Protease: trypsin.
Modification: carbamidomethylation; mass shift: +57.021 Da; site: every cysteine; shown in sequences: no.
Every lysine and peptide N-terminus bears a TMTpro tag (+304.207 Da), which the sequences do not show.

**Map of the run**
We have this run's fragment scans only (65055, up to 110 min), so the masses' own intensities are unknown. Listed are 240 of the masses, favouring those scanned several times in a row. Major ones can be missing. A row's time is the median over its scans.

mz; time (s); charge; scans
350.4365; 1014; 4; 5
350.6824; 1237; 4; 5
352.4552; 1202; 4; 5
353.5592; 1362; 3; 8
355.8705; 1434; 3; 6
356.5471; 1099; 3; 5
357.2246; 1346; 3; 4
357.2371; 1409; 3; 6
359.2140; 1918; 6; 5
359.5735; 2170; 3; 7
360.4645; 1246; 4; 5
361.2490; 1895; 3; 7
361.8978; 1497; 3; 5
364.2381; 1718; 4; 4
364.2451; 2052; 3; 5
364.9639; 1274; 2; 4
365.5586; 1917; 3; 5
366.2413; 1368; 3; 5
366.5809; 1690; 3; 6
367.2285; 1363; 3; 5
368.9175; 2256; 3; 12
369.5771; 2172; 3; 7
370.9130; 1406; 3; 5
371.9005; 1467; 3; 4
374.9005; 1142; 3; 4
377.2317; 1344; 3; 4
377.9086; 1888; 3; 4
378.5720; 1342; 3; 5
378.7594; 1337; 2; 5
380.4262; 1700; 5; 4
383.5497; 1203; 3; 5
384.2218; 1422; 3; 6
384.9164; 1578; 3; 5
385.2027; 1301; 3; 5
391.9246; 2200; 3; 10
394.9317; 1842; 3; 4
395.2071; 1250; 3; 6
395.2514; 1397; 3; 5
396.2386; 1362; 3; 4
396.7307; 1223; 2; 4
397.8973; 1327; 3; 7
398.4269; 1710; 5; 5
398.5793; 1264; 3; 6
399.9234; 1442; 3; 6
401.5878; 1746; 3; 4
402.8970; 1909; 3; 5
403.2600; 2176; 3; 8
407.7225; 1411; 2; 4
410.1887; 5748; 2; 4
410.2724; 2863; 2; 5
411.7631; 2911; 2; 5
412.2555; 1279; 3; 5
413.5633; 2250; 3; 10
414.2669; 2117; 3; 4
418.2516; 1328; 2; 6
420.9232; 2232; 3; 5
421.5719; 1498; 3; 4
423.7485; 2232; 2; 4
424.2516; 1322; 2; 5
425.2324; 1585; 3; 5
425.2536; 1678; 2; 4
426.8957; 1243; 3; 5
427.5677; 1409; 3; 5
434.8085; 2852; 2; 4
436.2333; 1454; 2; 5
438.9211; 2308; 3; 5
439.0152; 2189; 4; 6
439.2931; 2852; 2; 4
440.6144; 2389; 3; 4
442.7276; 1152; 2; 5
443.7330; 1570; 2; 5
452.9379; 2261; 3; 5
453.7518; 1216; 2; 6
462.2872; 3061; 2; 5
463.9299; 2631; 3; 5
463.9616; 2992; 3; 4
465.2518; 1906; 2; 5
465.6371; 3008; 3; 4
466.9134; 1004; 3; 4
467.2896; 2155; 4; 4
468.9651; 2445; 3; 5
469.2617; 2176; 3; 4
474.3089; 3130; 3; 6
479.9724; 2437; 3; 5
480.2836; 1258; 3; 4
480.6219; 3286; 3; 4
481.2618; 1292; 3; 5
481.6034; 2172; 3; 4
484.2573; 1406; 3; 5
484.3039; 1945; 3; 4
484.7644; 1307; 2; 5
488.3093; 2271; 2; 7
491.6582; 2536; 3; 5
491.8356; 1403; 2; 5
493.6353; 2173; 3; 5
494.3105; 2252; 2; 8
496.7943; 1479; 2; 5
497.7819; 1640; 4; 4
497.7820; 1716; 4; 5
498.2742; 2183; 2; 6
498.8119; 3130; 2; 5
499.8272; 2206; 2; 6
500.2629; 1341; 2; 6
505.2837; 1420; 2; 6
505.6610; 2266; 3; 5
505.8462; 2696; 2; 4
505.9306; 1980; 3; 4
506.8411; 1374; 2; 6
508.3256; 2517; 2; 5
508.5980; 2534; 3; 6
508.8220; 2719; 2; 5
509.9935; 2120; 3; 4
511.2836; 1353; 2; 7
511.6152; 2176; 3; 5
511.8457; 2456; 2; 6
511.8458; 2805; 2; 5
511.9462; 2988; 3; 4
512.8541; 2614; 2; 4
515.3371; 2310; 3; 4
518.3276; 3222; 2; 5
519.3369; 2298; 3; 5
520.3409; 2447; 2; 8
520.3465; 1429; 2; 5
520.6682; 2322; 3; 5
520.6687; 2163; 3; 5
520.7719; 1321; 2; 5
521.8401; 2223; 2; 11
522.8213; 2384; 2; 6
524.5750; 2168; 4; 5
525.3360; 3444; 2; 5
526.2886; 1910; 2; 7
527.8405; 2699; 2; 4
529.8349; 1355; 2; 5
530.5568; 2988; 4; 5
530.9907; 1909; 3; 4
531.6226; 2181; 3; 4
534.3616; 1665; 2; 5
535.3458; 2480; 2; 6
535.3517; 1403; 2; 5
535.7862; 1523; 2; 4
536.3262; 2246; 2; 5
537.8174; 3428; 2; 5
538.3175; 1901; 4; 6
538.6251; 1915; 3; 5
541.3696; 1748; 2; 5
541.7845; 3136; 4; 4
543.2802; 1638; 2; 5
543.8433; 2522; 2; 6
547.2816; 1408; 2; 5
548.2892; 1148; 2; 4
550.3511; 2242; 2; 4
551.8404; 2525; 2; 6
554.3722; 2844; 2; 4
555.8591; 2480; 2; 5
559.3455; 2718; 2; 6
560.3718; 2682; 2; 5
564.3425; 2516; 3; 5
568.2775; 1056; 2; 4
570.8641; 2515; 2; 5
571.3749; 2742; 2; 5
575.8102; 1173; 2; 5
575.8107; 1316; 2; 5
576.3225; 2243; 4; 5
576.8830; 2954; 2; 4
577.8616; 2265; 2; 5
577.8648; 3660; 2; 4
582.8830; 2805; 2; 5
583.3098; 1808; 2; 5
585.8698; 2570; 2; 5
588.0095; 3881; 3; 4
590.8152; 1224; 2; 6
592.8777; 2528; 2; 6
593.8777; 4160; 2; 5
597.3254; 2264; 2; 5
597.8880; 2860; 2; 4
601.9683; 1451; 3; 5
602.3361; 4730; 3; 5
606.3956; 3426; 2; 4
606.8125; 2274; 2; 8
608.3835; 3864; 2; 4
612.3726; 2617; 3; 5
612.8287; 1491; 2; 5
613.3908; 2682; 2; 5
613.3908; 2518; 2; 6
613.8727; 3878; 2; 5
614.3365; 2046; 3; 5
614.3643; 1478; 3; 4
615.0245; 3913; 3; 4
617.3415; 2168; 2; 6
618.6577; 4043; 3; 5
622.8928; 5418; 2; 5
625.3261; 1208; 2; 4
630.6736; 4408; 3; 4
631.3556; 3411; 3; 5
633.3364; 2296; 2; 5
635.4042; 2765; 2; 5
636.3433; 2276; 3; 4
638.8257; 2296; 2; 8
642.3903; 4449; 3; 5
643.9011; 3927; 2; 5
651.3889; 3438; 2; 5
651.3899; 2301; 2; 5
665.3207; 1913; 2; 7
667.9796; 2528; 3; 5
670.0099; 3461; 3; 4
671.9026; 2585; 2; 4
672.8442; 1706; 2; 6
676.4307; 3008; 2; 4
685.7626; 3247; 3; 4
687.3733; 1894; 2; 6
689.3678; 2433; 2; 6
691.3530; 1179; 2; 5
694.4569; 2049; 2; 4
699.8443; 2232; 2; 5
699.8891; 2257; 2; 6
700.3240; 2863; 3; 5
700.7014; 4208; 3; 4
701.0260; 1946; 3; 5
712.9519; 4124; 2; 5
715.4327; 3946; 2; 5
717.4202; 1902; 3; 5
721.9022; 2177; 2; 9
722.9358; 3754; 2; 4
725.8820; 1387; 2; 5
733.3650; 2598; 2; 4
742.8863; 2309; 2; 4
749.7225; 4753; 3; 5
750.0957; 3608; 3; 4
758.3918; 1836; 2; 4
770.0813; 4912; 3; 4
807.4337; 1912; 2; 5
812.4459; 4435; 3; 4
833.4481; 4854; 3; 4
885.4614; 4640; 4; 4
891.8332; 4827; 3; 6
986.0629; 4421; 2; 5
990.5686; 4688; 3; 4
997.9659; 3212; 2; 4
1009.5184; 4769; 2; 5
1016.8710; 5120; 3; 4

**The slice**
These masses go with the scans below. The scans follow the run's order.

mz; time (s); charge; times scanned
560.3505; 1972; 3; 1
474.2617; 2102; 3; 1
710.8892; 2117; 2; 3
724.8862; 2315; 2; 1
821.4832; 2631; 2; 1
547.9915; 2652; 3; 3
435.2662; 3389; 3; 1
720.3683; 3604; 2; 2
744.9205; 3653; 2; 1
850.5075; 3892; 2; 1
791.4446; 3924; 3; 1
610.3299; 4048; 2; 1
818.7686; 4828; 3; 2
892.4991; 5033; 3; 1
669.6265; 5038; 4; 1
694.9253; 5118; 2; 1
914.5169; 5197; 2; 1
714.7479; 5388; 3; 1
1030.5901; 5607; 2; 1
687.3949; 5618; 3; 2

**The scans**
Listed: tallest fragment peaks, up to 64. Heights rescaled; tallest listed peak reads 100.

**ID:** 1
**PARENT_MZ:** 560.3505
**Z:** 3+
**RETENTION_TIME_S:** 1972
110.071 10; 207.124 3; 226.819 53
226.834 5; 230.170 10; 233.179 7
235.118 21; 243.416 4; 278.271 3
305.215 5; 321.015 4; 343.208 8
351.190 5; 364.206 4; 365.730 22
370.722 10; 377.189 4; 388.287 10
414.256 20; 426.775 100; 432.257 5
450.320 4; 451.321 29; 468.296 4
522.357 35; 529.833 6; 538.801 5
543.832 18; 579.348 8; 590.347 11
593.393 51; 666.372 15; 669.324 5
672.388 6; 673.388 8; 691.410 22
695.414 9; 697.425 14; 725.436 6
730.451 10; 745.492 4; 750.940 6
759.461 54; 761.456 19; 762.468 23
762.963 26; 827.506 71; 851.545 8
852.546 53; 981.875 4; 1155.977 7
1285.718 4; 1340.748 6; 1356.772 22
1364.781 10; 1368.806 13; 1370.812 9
Identified fragments: 451.321 [y1 +K]; 522.357 [y2 +A]; 593.393 [y3 +A]; 730.451 [y4 +H]; 365.730 [y4^2+]; 827.506 [y5 +P]; 414.256 [y5^2+]; 852.546 [b2 +KD]; 426.775 [b2^2+]; 543.832 [b4^2+ +PH]; 579.348 [b5^2+ +A]; 207.124 [int(PH-CO)]; 235.118 [int(PH)]; 110.071 [immonium H]; 305.215 [intact tag]
Top candidate: KDPHAAK
Probability correct: 99%

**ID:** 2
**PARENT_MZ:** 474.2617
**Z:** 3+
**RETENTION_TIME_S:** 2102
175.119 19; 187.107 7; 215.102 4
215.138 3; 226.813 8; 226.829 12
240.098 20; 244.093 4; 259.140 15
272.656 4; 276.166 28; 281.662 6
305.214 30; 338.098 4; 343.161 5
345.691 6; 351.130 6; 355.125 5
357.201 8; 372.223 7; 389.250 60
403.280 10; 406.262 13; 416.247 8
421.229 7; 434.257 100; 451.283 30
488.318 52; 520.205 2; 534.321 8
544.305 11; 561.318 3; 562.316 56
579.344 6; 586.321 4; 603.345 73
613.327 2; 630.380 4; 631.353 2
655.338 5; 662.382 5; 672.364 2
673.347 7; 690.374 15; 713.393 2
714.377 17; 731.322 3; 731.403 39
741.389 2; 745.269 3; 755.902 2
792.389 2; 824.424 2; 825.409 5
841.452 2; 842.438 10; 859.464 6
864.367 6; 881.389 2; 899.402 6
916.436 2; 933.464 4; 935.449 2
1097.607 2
Identified fragments: 175.119 [y1 +R]; 276.166 [y2 +T]; 389.250 [y3 +I]; 488.318 [y4 +V]; 603.345 [y5 +D]; 731.403 [y6 +Q]; 859.464 [y7 +Q]; 434.257 [b1 +E]; 562.316 [b2 +Q]; 690.374 [b3 +Q]; 933.464 [b5 +QD]; 259.140 [y2-NH3]; 372.223 [y3-NH3]; 586.321 [y5-NH3]; 713.393 [y6-H2O]; 714.377 [y6-NH3]; 357.201 [y6-H2O^2+]; 841.452 [y7-H2O]; 842.438 [y7-NH3]; 421.229 [y7-H2O^2+]; 544.305 [b2-H2O]; 672.364 [b3-H2O]; 673.347 [b3-NH3]; 916.436 [b5-NH3]; 406.262 [a1]; 534.321 [a2]; 662.382 [a3]; 187.107 [int(DV-CO)]; 215.102 [int(DV)]; 215.138 [int(IT)]; 244.093 [int(QD)]; 343.161 [int(QDV)]; 305.214 [intact tag]
Top candidate: EQQQDVITR
Probability correct: 99%

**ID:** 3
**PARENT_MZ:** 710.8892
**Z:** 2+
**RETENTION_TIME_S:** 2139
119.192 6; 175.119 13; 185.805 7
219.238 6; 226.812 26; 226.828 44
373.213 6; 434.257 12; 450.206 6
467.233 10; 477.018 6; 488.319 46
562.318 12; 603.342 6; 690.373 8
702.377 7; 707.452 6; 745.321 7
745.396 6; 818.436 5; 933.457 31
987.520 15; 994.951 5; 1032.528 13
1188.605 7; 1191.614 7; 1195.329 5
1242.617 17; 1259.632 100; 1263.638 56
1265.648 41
Same neutral mass as scan 2, at another charge. Shared peaks include that scan's b1, b2, b3, b5, y1, y4 and y5.
Identified fragments: 175.119 [y1 +R]; 488.319 [y4 +VIT]; 603.342 [y5 +D]; 987.520 [y8 +QQQ]; 434.257 [b1 +E]; 562.318 [b2 +Q]; 690.373 [b3 +Q]; 818.436 [b4 +Q]; 933.457 [b5 +D]; 1032.528 [b6 +V]; 702.377 [parent-NH3^2+]
Top candidate: EQQQDVITR
Probability correct: 99%

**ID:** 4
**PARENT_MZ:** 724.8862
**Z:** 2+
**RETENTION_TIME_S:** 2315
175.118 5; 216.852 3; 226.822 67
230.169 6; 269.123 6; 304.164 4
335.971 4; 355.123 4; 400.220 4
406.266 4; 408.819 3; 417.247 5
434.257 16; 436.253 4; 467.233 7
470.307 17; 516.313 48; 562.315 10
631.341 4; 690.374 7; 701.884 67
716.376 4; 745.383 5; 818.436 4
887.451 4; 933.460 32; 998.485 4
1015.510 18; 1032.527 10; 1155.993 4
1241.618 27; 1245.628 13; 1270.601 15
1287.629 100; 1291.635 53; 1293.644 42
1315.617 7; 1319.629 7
Relative to scan 3, this peptide measures about 27.99 Da heavier. Recurring here: scan 3's b1, b2, b3, b4, b5, b6 and y1. Moved by the same mass: that scan's y4 to 516.313, y5 to 631.341, y8 to 1015.510.
Identified fragments: 175.118 [y1 +R]; 304.164 [y2 +T[+27.9949]]; 417.247 [y3 +I]; 516.313 [y4 +V]; 631.341 [y5 +D]; 887.451 [y7 +QQ]; 1015.510 [y8 +Q]; 434.257 [b1 +E]; 562.315 [b2 +Q]; 690.374 [b3 +Q]; 818.436 [b4 +Q]; 933.460 [b5 +D]; 1032.527 [b6 +V]; 400.220 [y3-NH3]; 998.485 [y8-NH3]; 406.266 [a1]; 716.376 [parent-NH3^2+]
Top candidate: EQQQDVIT[+27.9949]R
Probability correct: 90%

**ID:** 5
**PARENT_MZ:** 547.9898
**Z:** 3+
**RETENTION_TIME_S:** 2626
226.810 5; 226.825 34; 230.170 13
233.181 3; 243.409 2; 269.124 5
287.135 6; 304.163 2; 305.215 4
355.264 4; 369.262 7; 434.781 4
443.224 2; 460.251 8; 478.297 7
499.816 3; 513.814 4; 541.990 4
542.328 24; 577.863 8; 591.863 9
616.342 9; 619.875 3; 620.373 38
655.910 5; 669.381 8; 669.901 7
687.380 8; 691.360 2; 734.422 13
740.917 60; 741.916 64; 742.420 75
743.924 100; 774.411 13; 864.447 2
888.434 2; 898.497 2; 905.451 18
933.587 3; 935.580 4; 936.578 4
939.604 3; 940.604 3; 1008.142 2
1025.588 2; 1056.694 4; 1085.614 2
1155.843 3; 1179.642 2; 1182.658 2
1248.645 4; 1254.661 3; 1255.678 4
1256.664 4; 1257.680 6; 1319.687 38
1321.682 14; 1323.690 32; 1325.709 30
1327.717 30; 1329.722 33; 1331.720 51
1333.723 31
Identified fragments: 304.163 [y2 +ER]; 460.251 [y4 +GV]; 616.342 [y6 +GV]; 687.380 [y7 +A]; 774.411 [y8 +S]; 905.451 [y9 +M]; 369.262 [b1^2+ +K]; 434.781 [b2^2+ +M]; 478.297 [b3^2+ +S]; 513.814 [b4^2+ +A]; 542.328 [b5^2+ +G]; 591.863 [b6^2+ +V]; 620.373 [b7^2+ +G]; 669.901 [b8^2+ +V]; 734.422 [b9^2+ +E]; 287.135 [y2-NH3]; 443.224 [y4-NH3]; 888.434 [y9-NH3]; 541.990 [parent-H2O^3+]; 305.215 [intact tag]
Top candidate: KMSAGVGVER
Probability correct: 99%

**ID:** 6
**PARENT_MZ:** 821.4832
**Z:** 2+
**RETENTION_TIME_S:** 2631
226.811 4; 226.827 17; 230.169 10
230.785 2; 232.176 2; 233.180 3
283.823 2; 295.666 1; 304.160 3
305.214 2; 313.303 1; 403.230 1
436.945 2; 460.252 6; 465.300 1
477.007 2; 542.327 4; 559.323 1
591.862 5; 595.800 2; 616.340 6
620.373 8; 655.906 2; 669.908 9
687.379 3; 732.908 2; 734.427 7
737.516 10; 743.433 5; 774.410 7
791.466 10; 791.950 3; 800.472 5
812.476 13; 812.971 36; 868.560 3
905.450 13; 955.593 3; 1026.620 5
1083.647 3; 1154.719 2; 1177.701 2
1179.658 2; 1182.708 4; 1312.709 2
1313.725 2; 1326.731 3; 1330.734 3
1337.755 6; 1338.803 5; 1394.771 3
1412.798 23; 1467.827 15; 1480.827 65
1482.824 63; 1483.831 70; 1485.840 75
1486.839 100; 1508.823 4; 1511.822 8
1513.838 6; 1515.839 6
The same neutral mass as scan 5, in a different charge state and at about the same time. Shared peaks include that scan's b8^2+, b9^2+, y2, y4, y6, y7, y8 and y9.
Identified fragments: 304.160 [y2 +ER]; 403.230 [y3 +V]; 460.252 [y4 +G]; 559.323 [y5 +V]; 616.340 [y6 +G]; 687.379 [y7 +A]; 774.410 [y8 +S]; 905.450 [y9 +M]; 737.516 [b1 +K]; 868.560 [b2 +M]; 955.593 [b3 +S]; 1026.620 [b4 +A]; 1083.647 [b5 +G]; 542.327 [b5^2+]; 1182.708 [b6 +V]; 591.862 [b6^2+]; 620.373 [b7^2+ +G]; 1338.803 [b8 +V]; 669.908 [b8^2+]; 734.427 [b9^2+ +E]; 1154.719 [a6]; 812.476 [parent-H2O^2+]; 812.971 [parent-NH3^2+]; 305.214 [intact tag]
Top candidate: KMSAGVGVER
Probability correct: 99%

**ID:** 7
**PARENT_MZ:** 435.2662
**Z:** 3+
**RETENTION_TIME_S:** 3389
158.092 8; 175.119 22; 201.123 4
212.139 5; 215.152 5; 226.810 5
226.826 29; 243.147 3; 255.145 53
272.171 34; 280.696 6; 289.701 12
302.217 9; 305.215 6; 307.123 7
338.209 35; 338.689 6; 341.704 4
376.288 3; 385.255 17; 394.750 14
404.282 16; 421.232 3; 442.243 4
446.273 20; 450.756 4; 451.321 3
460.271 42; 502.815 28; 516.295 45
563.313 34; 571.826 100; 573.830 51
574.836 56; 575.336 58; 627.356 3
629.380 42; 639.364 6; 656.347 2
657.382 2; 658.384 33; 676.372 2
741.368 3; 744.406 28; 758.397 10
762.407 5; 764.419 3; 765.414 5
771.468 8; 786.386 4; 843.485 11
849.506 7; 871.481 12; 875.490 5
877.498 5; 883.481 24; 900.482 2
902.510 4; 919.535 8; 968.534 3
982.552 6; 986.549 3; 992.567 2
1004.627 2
Identified fragments: 175.119 [y1 +R]; 272.171 [y2 +P]; 385.255 [y3 +I]; 516.295 [y4 +M]; 629.380 [y5 +I]; 744.406 [y6 +D]; 450.756 [y7^2+ +R]; 404.282 [b1 +V]; 280.696 [b2^2+ +R]; 338.209 [b3^2+ +D]; 394.750 [b4^2+ +I]; 919.535 [b5 +M]; 460.271 [b5^2+]; 158.092 [y1-NH3]; 255.145 [y2-NH3]; 883.481 [y7-NH3]; 442.243 [y7-NH3^2+]; 658.384 [b3-NH3]; 771.468 [b4-NH3]; 902.510 [b5-NH3]; 376.288 [a1]; 305.215 [intact tag]
Top candidate: VRDIMIPR
Probability correct: 99%

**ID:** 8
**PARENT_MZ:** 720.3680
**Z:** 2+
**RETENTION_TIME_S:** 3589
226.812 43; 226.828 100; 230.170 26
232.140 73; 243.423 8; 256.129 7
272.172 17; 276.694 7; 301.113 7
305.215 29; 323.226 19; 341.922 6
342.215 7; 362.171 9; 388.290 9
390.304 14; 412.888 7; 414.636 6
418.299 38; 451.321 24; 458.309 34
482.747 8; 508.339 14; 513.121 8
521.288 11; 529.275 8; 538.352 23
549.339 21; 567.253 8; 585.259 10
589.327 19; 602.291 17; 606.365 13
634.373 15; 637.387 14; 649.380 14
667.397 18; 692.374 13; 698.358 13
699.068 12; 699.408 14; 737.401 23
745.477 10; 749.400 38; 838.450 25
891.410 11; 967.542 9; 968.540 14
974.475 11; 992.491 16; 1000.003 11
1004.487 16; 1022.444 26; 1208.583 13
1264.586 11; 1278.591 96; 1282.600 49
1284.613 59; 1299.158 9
Identified fragments: 232.140 [y2 +GR]; 602.291 [y6]; 891.410 [y9 +GMT]; 1022.444 [y10 +M]; 418.299 [b1 +L]; 549.339 [b2 +M]; 606.365 [b3 +G]; 737.401 [b4 +M]; 838.450 [b5 +T]; 1208.583 [b9]; 585.259 [y6-NH3]; 390.304 [a1]; 256.129 [int(PTG)]; 305.215 [intact tag]
Top candidate: LMGMTPTGN[+0.9840]GR
Probability correct: 99%

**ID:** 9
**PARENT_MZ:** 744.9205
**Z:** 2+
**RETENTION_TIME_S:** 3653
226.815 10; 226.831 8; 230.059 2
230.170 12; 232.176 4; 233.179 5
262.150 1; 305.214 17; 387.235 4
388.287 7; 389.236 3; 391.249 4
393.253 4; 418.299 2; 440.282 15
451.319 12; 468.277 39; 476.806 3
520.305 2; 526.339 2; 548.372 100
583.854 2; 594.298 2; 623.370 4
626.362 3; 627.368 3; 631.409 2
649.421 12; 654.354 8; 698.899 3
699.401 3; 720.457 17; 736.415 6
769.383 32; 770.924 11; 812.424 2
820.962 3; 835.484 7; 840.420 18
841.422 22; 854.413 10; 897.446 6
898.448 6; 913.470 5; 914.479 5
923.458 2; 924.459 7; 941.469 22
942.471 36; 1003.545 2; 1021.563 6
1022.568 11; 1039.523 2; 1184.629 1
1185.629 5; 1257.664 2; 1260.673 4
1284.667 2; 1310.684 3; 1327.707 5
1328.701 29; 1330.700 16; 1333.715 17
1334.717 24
Identified fragments: 451.319 [y1 +K]; 548.372 [y2 +P]; 649.421 [y3 +T]; 720.457 [y4 +A]; 835.484 [y5 +D]; 1021.563 [y6 +W]; 468.277 [b1 +Y]; 654.354 [b2 +W]; 769.383 [b3 +D]; 840.420 [b4 +A]; 941.469 [b5 +T]; 631.409 [y3-H2O]; 1003.545 [y6-H2O]; 923.458 [b5-H2O]; 440.282 [a1]; 626.362 [a2]; 812.424 [a4]; 913.470 [a5]; 305.214 [intact tag]; 914.479 [a5 isotope]
Top candidate: YWDATPK
Probability correct: 99%

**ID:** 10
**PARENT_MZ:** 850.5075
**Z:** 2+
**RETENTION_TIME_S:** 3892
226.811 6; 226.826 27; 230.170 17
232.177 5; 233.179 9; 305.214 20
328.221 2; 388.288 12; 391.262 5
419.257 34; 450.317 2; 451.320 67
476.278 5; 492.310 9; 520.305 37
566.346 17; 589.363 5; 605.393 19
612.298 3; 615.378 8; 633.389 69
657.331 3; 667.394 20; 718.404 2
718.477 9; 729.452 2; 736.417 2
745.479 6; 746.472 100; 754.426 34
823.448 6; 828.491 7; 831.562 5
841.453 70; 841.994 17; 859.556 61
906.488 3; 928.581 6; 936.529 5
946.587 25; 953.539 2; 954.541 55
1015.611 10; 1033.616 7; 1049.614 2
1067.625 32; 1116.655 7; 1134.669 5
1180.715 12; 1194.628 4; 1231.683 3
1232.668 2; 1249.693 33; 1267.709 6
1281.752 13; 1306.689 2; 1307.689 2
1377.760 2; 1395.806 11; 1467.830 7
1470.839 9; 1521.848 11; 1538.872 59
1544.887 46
Identified fragments: 451.320 [y1 +K]; 566.346 [y2 +D]; 667.394 [y3 +T]; 754.426 [y4 +S]; 841.453 [y5 +S]; 954.541 [y6 +L]; 1067.625 [y7 +L]; 1180.715 [y8 +L]; 1281.752 [y9 +T]; 419.257 [b1 +N]; 520.305 [b2 +T]; 633.389 [b3 +L]; 746.472 [b4 +L]; 859.556 [b5 +L]; 946.587 [b6 +S]; 1033.616 [b7 +S]; 1134.669 [b8 +T]; 1249.693 [b9 +D]; 736.417 [y4-H2O]; 823.448 [y5-H2O]; 936.529 [y6-H2O]; 1049.614 [y7-H2O]; 615.378 [b3-H2O]; 729.452 [b4-NH3]; 928.581 [b6-H2O]; 1015.611 [b7-H2O]; 1116.655 [b8-H2O]; 1231.683 [b9-H2O]; 1232.668 [b9-NH3]; 391.262 [a1]; 492.310 [a2]; 605.393 [a3]; 718.477 [a4]; 831.562 [a5]; 841.994 [parent-NH3^2+]; 328.221 [int(TLL)]; 305.214 [intact tag]
Top candidate: NTLLLSSTDK
Probability correct: 99%

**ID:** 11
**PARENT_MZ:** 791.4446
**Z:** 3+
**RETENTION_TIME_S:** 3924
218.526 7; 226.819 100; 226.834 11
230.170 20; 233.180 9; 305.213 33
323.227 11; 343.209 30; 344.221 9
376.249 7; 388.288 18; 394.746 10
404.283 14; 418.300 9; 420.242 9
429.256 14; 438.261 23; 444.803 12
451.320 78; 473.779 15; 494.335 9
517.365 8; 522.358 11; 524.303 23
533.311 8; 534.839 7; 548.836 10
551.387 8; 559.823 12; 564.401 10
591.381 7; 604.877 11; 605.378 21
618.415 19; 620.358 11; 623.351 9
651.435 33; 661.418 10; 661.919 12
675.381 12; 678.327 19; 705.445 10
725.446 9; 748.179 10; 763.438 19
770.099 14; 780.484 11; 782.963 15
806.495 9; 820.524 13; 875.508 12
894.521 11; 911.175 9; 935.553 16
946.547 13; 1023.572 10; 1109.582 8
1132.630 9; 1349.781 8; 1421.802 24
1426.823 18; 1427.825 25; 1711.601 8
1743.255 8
Identified fragments: 451.320 [y1 +K]; 564.401 [y2 +L]; 651.435 [y3 +S]; 780.484 [y4 +E]; 894.521 [y5 +N]; 1023.572 [y6 +E]; 404.283 [b1 +V]; 618.415 [b3 +TL]; 705.445 [b4 +S]; 806.495 [b5 +T]; 875.508 [b6-H2O]; 946.547 [b7-H2O]; 305.213 [intact tag]
Top candidate: VTLSTSATANVENESLK
Probability correct: 99%

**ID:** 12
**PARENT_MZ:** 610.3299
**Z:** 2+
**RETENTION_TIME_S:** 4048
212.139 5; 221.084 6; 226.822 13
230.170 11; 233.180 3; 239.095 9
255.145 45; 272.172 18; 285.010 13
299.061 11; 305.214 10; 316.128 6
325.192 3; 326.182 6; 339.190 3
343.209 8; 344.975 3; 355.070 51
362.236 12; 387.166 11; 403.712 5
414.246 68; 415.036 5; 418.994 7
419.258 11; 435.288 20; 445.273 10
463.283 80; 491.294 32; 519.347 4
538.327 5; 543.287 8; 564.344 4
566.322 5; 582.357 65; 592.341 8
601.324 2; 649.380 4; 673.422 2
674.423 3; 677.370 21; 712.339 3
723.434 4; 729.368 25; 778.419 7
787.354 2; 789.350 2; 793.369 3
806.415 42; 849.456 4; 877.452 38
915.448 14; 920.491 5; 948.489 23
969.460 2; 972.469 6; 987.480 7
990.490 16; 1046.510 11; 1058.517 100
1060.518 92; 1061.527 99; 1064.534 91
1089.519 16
Identified fragments: 272.172 [y2 +PR]; 343.209 [y3 +A]; 414.246 [y4 +A]; 543.287 [y5 +E]; 729.368 [y6 +W]; 491.294 [b1 +W]; 677.370 [b2 +W]; 806.415 [b3 +E]; 877.452 [b4 +A]; 948.489 [b5 +A]; 255.145 [y2-NH3]; 326.182 [y3-NH3]; 712.339 [y6-NH3]; 649.380 [a2]; 778.419 [a3]; 849.456 [a4]; 920.491 [a5]; 601.324 [parent-H2O^2+]; 387.166 [int(WEA)]; 305.214 [intact tag]
Top candidate: WWEAAPR
Probability correct: 99%

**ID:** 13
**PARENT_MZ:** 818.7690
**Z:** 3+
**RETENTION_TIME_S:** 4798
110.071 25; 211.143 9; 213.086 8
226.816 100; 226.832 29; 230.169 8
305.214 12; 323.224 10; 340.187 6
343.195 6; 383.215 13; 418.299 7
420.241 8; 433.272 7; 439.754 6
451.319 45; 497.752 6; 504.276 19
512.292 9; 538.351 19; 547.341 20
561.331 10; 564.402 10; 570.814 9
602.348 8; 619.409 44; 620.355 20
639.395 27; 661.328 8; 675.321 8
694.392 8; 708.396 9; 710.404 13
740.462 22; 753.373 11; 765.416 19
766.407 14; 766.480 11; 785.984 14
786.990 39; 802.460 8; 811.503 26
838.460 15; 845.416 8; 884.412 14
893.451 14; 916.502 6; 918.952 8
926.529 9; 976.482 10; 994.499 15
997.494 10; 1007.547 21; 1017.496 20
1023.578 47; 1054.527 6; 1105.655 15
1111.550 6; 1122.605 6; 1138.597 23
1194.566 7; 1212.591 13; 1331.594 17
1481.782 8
Identified fragments: 451.319 [y1 +K]; 538.351 [y2 +S]; 639.395 [y3 +T]; 802.460 [y4 +Y]; 916.502 [y5 +N]; 433.272 [b1 +Q]; 561.331 [b2 +Q]; 708.396 [b3 +F]; 765.416 [b4 +G]; 1007.547 [b6 +LE]; 1138.597 [b7 +M]; 305.214 [intact tag]
Top candidate: QQFGLEMIASENYTSK
Probability correct: 99%

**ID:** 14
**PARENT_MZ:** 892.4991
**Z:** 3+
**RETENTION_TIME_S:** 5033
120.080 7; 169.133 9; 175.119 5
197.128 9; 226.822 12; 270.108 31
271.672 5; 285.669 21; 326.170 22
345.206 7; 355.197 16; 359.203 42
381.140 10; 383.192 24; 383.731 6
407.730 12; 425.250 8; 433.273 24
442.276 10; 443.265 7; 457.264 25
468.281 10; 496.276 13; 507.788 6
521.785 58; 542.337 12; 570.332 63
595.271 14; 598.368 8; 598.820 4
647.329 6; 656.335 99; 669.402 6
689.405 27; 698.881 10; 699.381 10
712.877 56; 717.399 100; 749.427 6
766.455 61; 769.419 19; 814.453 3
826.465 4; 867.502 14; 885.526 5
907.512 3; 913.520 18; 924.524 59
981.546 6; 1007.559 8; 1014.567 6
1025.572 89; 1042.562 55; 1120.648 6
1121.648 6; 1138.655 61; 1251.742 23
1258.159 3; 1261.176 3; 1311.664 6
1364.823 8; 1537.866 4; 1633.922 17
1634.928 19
Identified fragments: 175.119 [y1 +R]; 442.276 [y4 +GPI]; 598.368 [y6 +GV]; 669.402 [y7 +A]; 766.455 [y8 +P]; 383.731 [y8^2+]; 867.502 [y9 +T]; 924.524 [y10 +G]; 1025.572 [y11 +T]; 1138.655 [y12 +L]; 1251.742 [y13 +L]; 1364.823 [y14 +L]; 1633.922 [y17 +PGD]; 433.273 [b1 +Q]; 570.332 [b2 +H]; 285.669 [b2^2+]; 717.399 [b3 +F]; 359.203 [b3^2+]; 814.453 [b4 +P]; 407.730 [b4^2+]; 913.520 [b5 +V]; 457.264 [b5^2+]; 1042.562 [b6 +E]; 521.785 [b6^2+]; 598.820 [b8^2+ +PG]; 1311.664 [b9 +D]; 656.335 [b9^2+]; 712.877 [b10^2+ +L]; 769.419 [b11^2+ +L]; 425.250 [y4-NH3]; 749.427 [y8-NH3]; 1007.559 [y11-H2O]; 1120.648 [y12-H2O]; 647.329 [b9-H2O^2+]; 542.337 [a2]; 689.405 [a3]; 885.526 [a5]; 1014.567 [a6]; 169.133 [int(PV-CO)]; 197.128 [int(PV)]; 270.108 [int(PGD)]; 326.170 [int(PVE)]; 383.192 [int(VEPG)]; 496.276 [int(PGDLL)]; 595.271 [int(PVEPGD)]; 120.080 [immonium F]; 1121.648 [y12-H2O isotope]; 1634.928 [y17 isotope]
Top candidate: QHFPVEPGDLLLTGTPAGVGPIR
Probability correct: 99%

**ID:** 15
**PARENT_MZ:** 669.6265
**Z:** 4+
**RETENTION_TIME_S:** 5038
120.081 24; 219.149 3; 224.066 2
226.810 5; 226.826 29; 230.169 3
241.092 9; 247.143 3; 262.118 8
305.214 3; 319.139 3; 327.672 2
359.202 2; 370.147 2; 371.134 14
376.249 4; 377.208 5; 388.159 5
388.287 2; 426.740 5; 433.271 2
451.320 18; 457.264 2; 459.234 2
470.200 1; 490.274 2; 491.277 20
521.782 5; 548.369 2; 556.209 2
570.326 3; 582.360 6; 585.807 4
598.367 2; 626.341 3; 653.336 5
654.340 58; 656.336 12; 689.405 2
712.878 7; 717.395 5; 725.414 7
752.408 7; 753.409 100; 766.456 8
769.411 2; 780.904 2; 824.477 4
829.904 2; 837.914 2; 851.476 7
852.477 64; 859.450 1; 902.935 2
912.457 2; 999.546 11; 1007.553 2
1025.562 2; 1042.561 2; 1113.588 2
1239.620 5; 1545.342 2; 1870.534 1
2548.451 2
The same neutral mass as scan 14, in a different charge state and at about the same time. The peaks in common include that scan's b6, b6^2+, b9^2+, b10^2+, b11^2+, y6, y8 and y11.
Identified fragments: 598.367 [y6]; 766.456 [y8 +PA]; 1025.562 [y11 +TGT]; 433.271 [b1 +Q]; 570.326 [b2 +H]; 717.395 [b3 +F]; 359.202 [b3^2+]; 457.264 [b5^2+ +PV]; 1042.561 [b6 +E]; 521.782 [b6^2+]; 656.336 [b9^2+ +PGD]; 712.878 [b10^2+ +L]; 769.411 [b11^2+ +L]; 1007.553 [y11-H2O]; 1113.588 [y22-NH3^2+]; 689.405 [a3]; 120.081 [immonium F]; 305.214 [intact tag]
Top candidate: QHFPVEPGDLLLTGTPAGVGPIR
Probability correct: 99%

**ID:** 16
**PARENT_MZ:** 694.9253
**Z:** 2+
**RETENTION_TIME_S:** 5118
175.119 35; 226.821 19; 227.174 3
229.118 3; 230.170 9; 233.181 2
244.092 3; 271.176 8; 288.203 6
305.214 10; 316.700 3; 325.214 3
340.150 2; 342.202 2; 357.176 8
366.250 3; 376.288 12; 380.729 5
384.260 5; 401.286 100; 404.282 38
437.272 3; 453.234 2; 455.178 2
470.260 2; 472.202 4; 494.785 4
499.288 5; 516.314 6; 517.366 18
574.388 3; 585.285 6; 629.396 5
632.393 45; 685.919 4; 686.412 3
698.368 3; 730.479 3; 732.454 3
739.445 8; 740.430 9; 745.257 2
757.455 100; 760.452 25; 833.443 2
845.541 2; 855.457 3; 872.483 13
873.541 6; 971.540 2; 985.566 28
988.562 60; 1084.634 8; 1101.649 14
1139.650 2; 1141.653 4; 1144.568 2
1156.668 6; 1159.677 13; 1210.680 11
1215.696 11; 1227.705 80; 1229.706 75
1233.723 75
Identified fragments: 175.119 [y1 +R]; 288.203 [y2 +L]; 401.286 [y3 +L]; 516.314 [y4 +D]; 629.396 [y5 +L]; 757.455 [y6 +Q]; 872.483 [y7 +D]; 985.566 [y8 +L]; 404.282 [b1 +V]; 517.366 [b2 +L]; 632.393 [b3 +D]; 760.452 [b4 +Q]; 873.541 [b5 +L]; 988.562 [b6 +D]; 1101.649 [b7 +L]; 271.176 [y2-NH3]; 384.260 [y3-NH3]; 499.288 [y4-NH3]; 739.445 [y6-H2O]; 740.430 [y6-NH3]; 855.457 [y7-NH3]; 971.540 [b6-NH3]; 376.288 [a1]; 732.454 [a4]; 845.541 [a5]; 685.919 [parent-H2O^2+]; 686.412 [parent-NH3^2+]; 227.174 [int(LL)]; 229.118 [int(LD)]; 244.092 [int(DQ)]; 342.202 [int(LDL)]; 357.176 [int(LDQ)]; 470.260 [int(LDQL)]; 472.202 [int(DQLD)]; 305.214 [intact tag]
Top candidate: VLDQLDLLR
Probability correct: 99%

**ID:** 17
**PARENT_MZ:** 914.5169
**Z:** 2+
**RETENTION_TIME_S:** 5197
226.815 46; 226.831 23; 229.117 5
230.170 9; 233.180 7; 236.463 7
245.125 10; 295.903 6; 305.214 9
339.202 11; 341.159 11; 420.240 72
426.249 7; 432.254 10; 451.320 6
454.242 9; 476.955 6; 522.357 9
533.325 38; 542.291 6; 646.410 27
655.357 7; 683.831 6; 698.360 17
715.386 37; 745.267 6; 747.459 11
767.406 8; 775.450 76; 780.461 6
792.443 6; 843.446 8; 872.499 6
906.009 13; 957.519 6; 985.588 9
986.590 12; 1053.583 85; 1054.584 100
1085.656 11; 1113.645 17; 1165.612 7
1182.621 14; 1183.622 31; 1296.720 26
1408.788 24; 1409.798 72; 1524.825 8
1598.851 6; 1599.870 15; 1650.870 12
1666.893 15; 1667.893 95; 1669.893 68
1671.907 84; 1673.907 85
Identified fragments: 432.254 [y4]; 715.386 [y6 +PW]; 843.446 [y7 +Q]; 1053.583 [y9 +PL]; 1182.621 [y10 +E]; 1408.788 [y12 +LL]; 420.240 [b1 +D]; 533.325 [b2 +L]; 646.410 [b3 +L]; 775.450 [b4 +E]; 872.499 [b5 +P]; 985.588 [b6 +L]; 1113.645 [b7 +Q]; 245.125 [y2-NH3]; 698.360 [y6-NH3]; 747.459 [a4]; 1085.656 [a7]; 906.009 [parent-NH3^2+]; 339.202 [int(PLQ)]; 341.159 [int(PWG)]; 454.242 [int(PWGI)]; 305.214 [intact tag]; 986.590 [b6 isotope]; 1054.584 [y9 isotope]
Top candidate: DLLEPLQPWGISR
Probability correct: 99%

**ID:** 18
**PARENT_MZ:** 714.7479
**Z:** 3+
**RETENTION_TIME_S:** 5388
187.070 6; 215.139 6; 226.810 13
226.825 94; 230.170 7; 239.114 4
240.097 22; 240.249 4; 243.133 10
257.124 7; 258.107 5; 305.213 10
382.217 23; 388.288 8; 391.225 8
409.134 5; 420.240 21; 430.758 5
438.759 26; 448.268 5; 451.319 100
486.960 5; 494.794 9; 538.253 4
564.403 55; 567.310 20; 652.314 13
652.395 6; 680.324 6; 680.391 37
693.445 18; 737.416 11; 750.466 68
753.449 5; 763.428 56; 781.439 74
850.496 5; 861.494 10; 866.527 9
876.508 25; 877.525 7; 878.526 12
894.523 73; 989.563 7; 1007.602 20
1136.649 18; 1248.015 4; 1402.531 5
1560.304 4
Identified fragments: 451.319 [y1 +K]; 564.403 [y2 +L]; 693.445 [y3 +E]; 750.466 [y4 +G]; 878.526 [y5 +Q]; 420.240 [b1 +D]; 567.310 [b2 +F]; 680.391 [b3 +L]; 781.439 [b4 +T]; 894.523 [b5 +L]; 1007.602 [b6 +L]; 1136.649 [b7 +E]; 861.494 [y5-NH3]; 430.758 [y5-H2O^2+]; 989.563 [y6-NH3]; 494.794 [y6-H2O^2+]; 763.428 [b4-H2O]; 876.508 [b5-H2O]; 652.395 [a3]; 753.449 [a4]; 866.527 [a5]; 187.070 [int(GE)]; 215.139 [int(LT)]; 240.097 [int(EQ-H2O)]; 243.133 [int(LE)]; 257.124 [int(QQ)]; 258.107 [int(EQ)]; 305.213 [intact tag]
Top candidate: DFLTLLEQQGELK
Probability correct: 99%

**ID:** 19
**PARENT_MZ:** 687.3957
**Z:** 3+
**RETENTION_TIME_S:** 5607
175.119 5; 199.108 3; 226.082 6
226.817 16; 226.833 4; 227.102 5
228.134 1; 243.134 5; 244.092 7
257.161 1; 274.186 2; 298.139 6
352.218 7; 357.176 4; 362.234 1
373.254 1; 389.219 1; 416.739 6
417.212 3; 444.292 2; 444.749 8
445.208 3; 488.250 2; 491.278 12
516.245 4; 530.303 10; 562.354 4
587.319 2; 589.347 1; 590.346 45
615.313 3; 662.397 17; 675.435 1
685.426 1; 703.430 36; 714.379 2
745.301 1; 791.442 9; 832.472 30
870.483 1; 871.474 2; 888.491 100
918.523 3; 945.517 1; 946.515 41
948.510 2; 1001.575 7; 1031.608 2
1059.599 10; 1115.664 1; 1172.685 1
Identified fragments: 175.119 [y1 +R]; 274.186 [y2 +V]; 373.254 [y3 +V]; 444.292 [y4 +A]; 662.397 [y6 +AF]; 791.442 [y7 +E]; 888.491 [y8 +P]; 444.749 [y8^2+]; 1001.575 [y9 +I]; 362.234 [b1 +G]; 491.278 [b2 +E]; 590.346 [b3 +V]; 703.430 [b4 +L]; 832.472 [b5 +E]; 946.515 [b6 +N]; 1059.599 [b7 +L]; 1172.685 [b8 +I]; 257.161 [y2-NH3]; 870.483 [y8-H2O]; 871.474 [y8-NH3]; 685.426 [b4-H2O]; 562.354 [a3]; 675.435 [a4]; 918.523 [a6]; 1031.608 [a7]; 199.108 [int(PE-CO)]; 226.082 [int(EN-H2O)]; 227.102 [int(PE)]; 228.134 [int(NL)]; 243.134 [int(LE)]; 244.092 [int(EN)]; 298.139 [int(PEA)]; 357.176 [int(LEN)]; 389.219 [int(AFAV)]; 445.208 [int(PEAF)]; 516.245 [int(PEAFA)]; 615.313 [int(PEAFAV)]
Top candidate: GEVLENLIPEAFAVVR
Probability correct: 99%

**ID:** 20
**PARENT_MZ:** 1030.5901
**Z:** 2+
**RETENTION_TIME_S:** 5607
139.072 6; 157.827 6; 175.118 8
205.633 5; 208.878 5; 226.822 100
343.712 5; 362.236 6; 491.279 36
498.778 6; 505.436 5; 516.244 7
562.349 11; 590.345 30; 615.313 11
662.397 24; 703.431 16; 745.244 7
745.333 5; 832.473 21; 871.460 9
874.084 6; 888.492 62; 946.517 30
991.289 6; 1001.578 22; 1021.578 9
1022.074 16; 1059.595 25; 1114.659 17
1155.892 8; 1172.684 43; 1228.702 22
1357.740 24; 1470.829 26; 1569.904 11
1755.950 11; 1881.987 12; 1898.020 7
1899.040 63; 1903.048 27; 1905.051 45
The same neutral mass as scan 19, in a different charge state and at about the same time. The peaks in common include that scan's b5, b6, b7, b8, y1, y6, y8 and y9.
Identified fragments: 175.118 [y1 +R]; 662.397 [y6]; 888.492 [y8 +PE]; 1001.578 [y9 +I]; 1114.659 [y10 +L]; 1228.702 [y11 +N]; 1357.740 [y12 +E]; 1470.829 [y13 +L]; 1569.904 [y14 +V]; 362.236 [b1 +G]; 491.279 [b2 +E]; 590.345 [b3 +V]; 703.431 [b4 +L]; 832.473 [b5 +E]; 946.517 [b6 +N]; 1059.595 [b7 +L]; 1172.684 [b8 +I]; 871.460 [y8-NH3]; 562.349 [a3]; 1021.578 [parent-H2O^2+]; 1022.074 [parent-NH3^2+]; 516.244 [int(PEAFA)]; 615.313 [int(PEAFAV)]
Top candidate: GEVLENLIPEAFAVVR
Probability correct: 99%

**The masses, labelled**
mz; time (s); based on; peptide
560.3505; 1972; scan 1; KDPHAAK
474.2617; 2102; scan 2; EQQQDVITR
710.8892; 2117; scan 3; EQQQDVITR
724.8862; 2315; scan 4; EQQQDVIT[+27.9949]R
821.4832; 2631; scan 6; KMSAGVGVER
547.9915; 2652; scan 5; KMSAGVGVER
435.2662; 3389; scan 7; VRDIMIPR
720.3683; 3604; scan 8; LMGMTPTGN[+0.9840]GR
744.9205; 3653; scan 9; YWDATPK
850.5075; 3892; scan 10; NTLLLSSTDK
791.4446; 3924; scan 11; VTLSTSATANVENESLK
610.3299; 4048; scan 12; WWEAAPR
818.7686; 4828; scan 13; QQFGLEMIASENYTSK
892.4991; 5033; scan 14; QHFPVEPGDLLLTGTPAGVGPIR
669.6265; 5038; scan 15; QHFPVEPGDLLLTGTPAGVGPIR
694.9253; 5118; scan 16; VLDQLDLLR
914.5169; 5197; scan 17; DLLEPLQPWGISR
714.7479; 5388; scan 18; DFLTLLEQQGELK
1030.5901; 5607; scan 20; GEVLENLIPEAFAVVR
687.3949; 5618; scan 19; GEVLENLIPEAFAVVR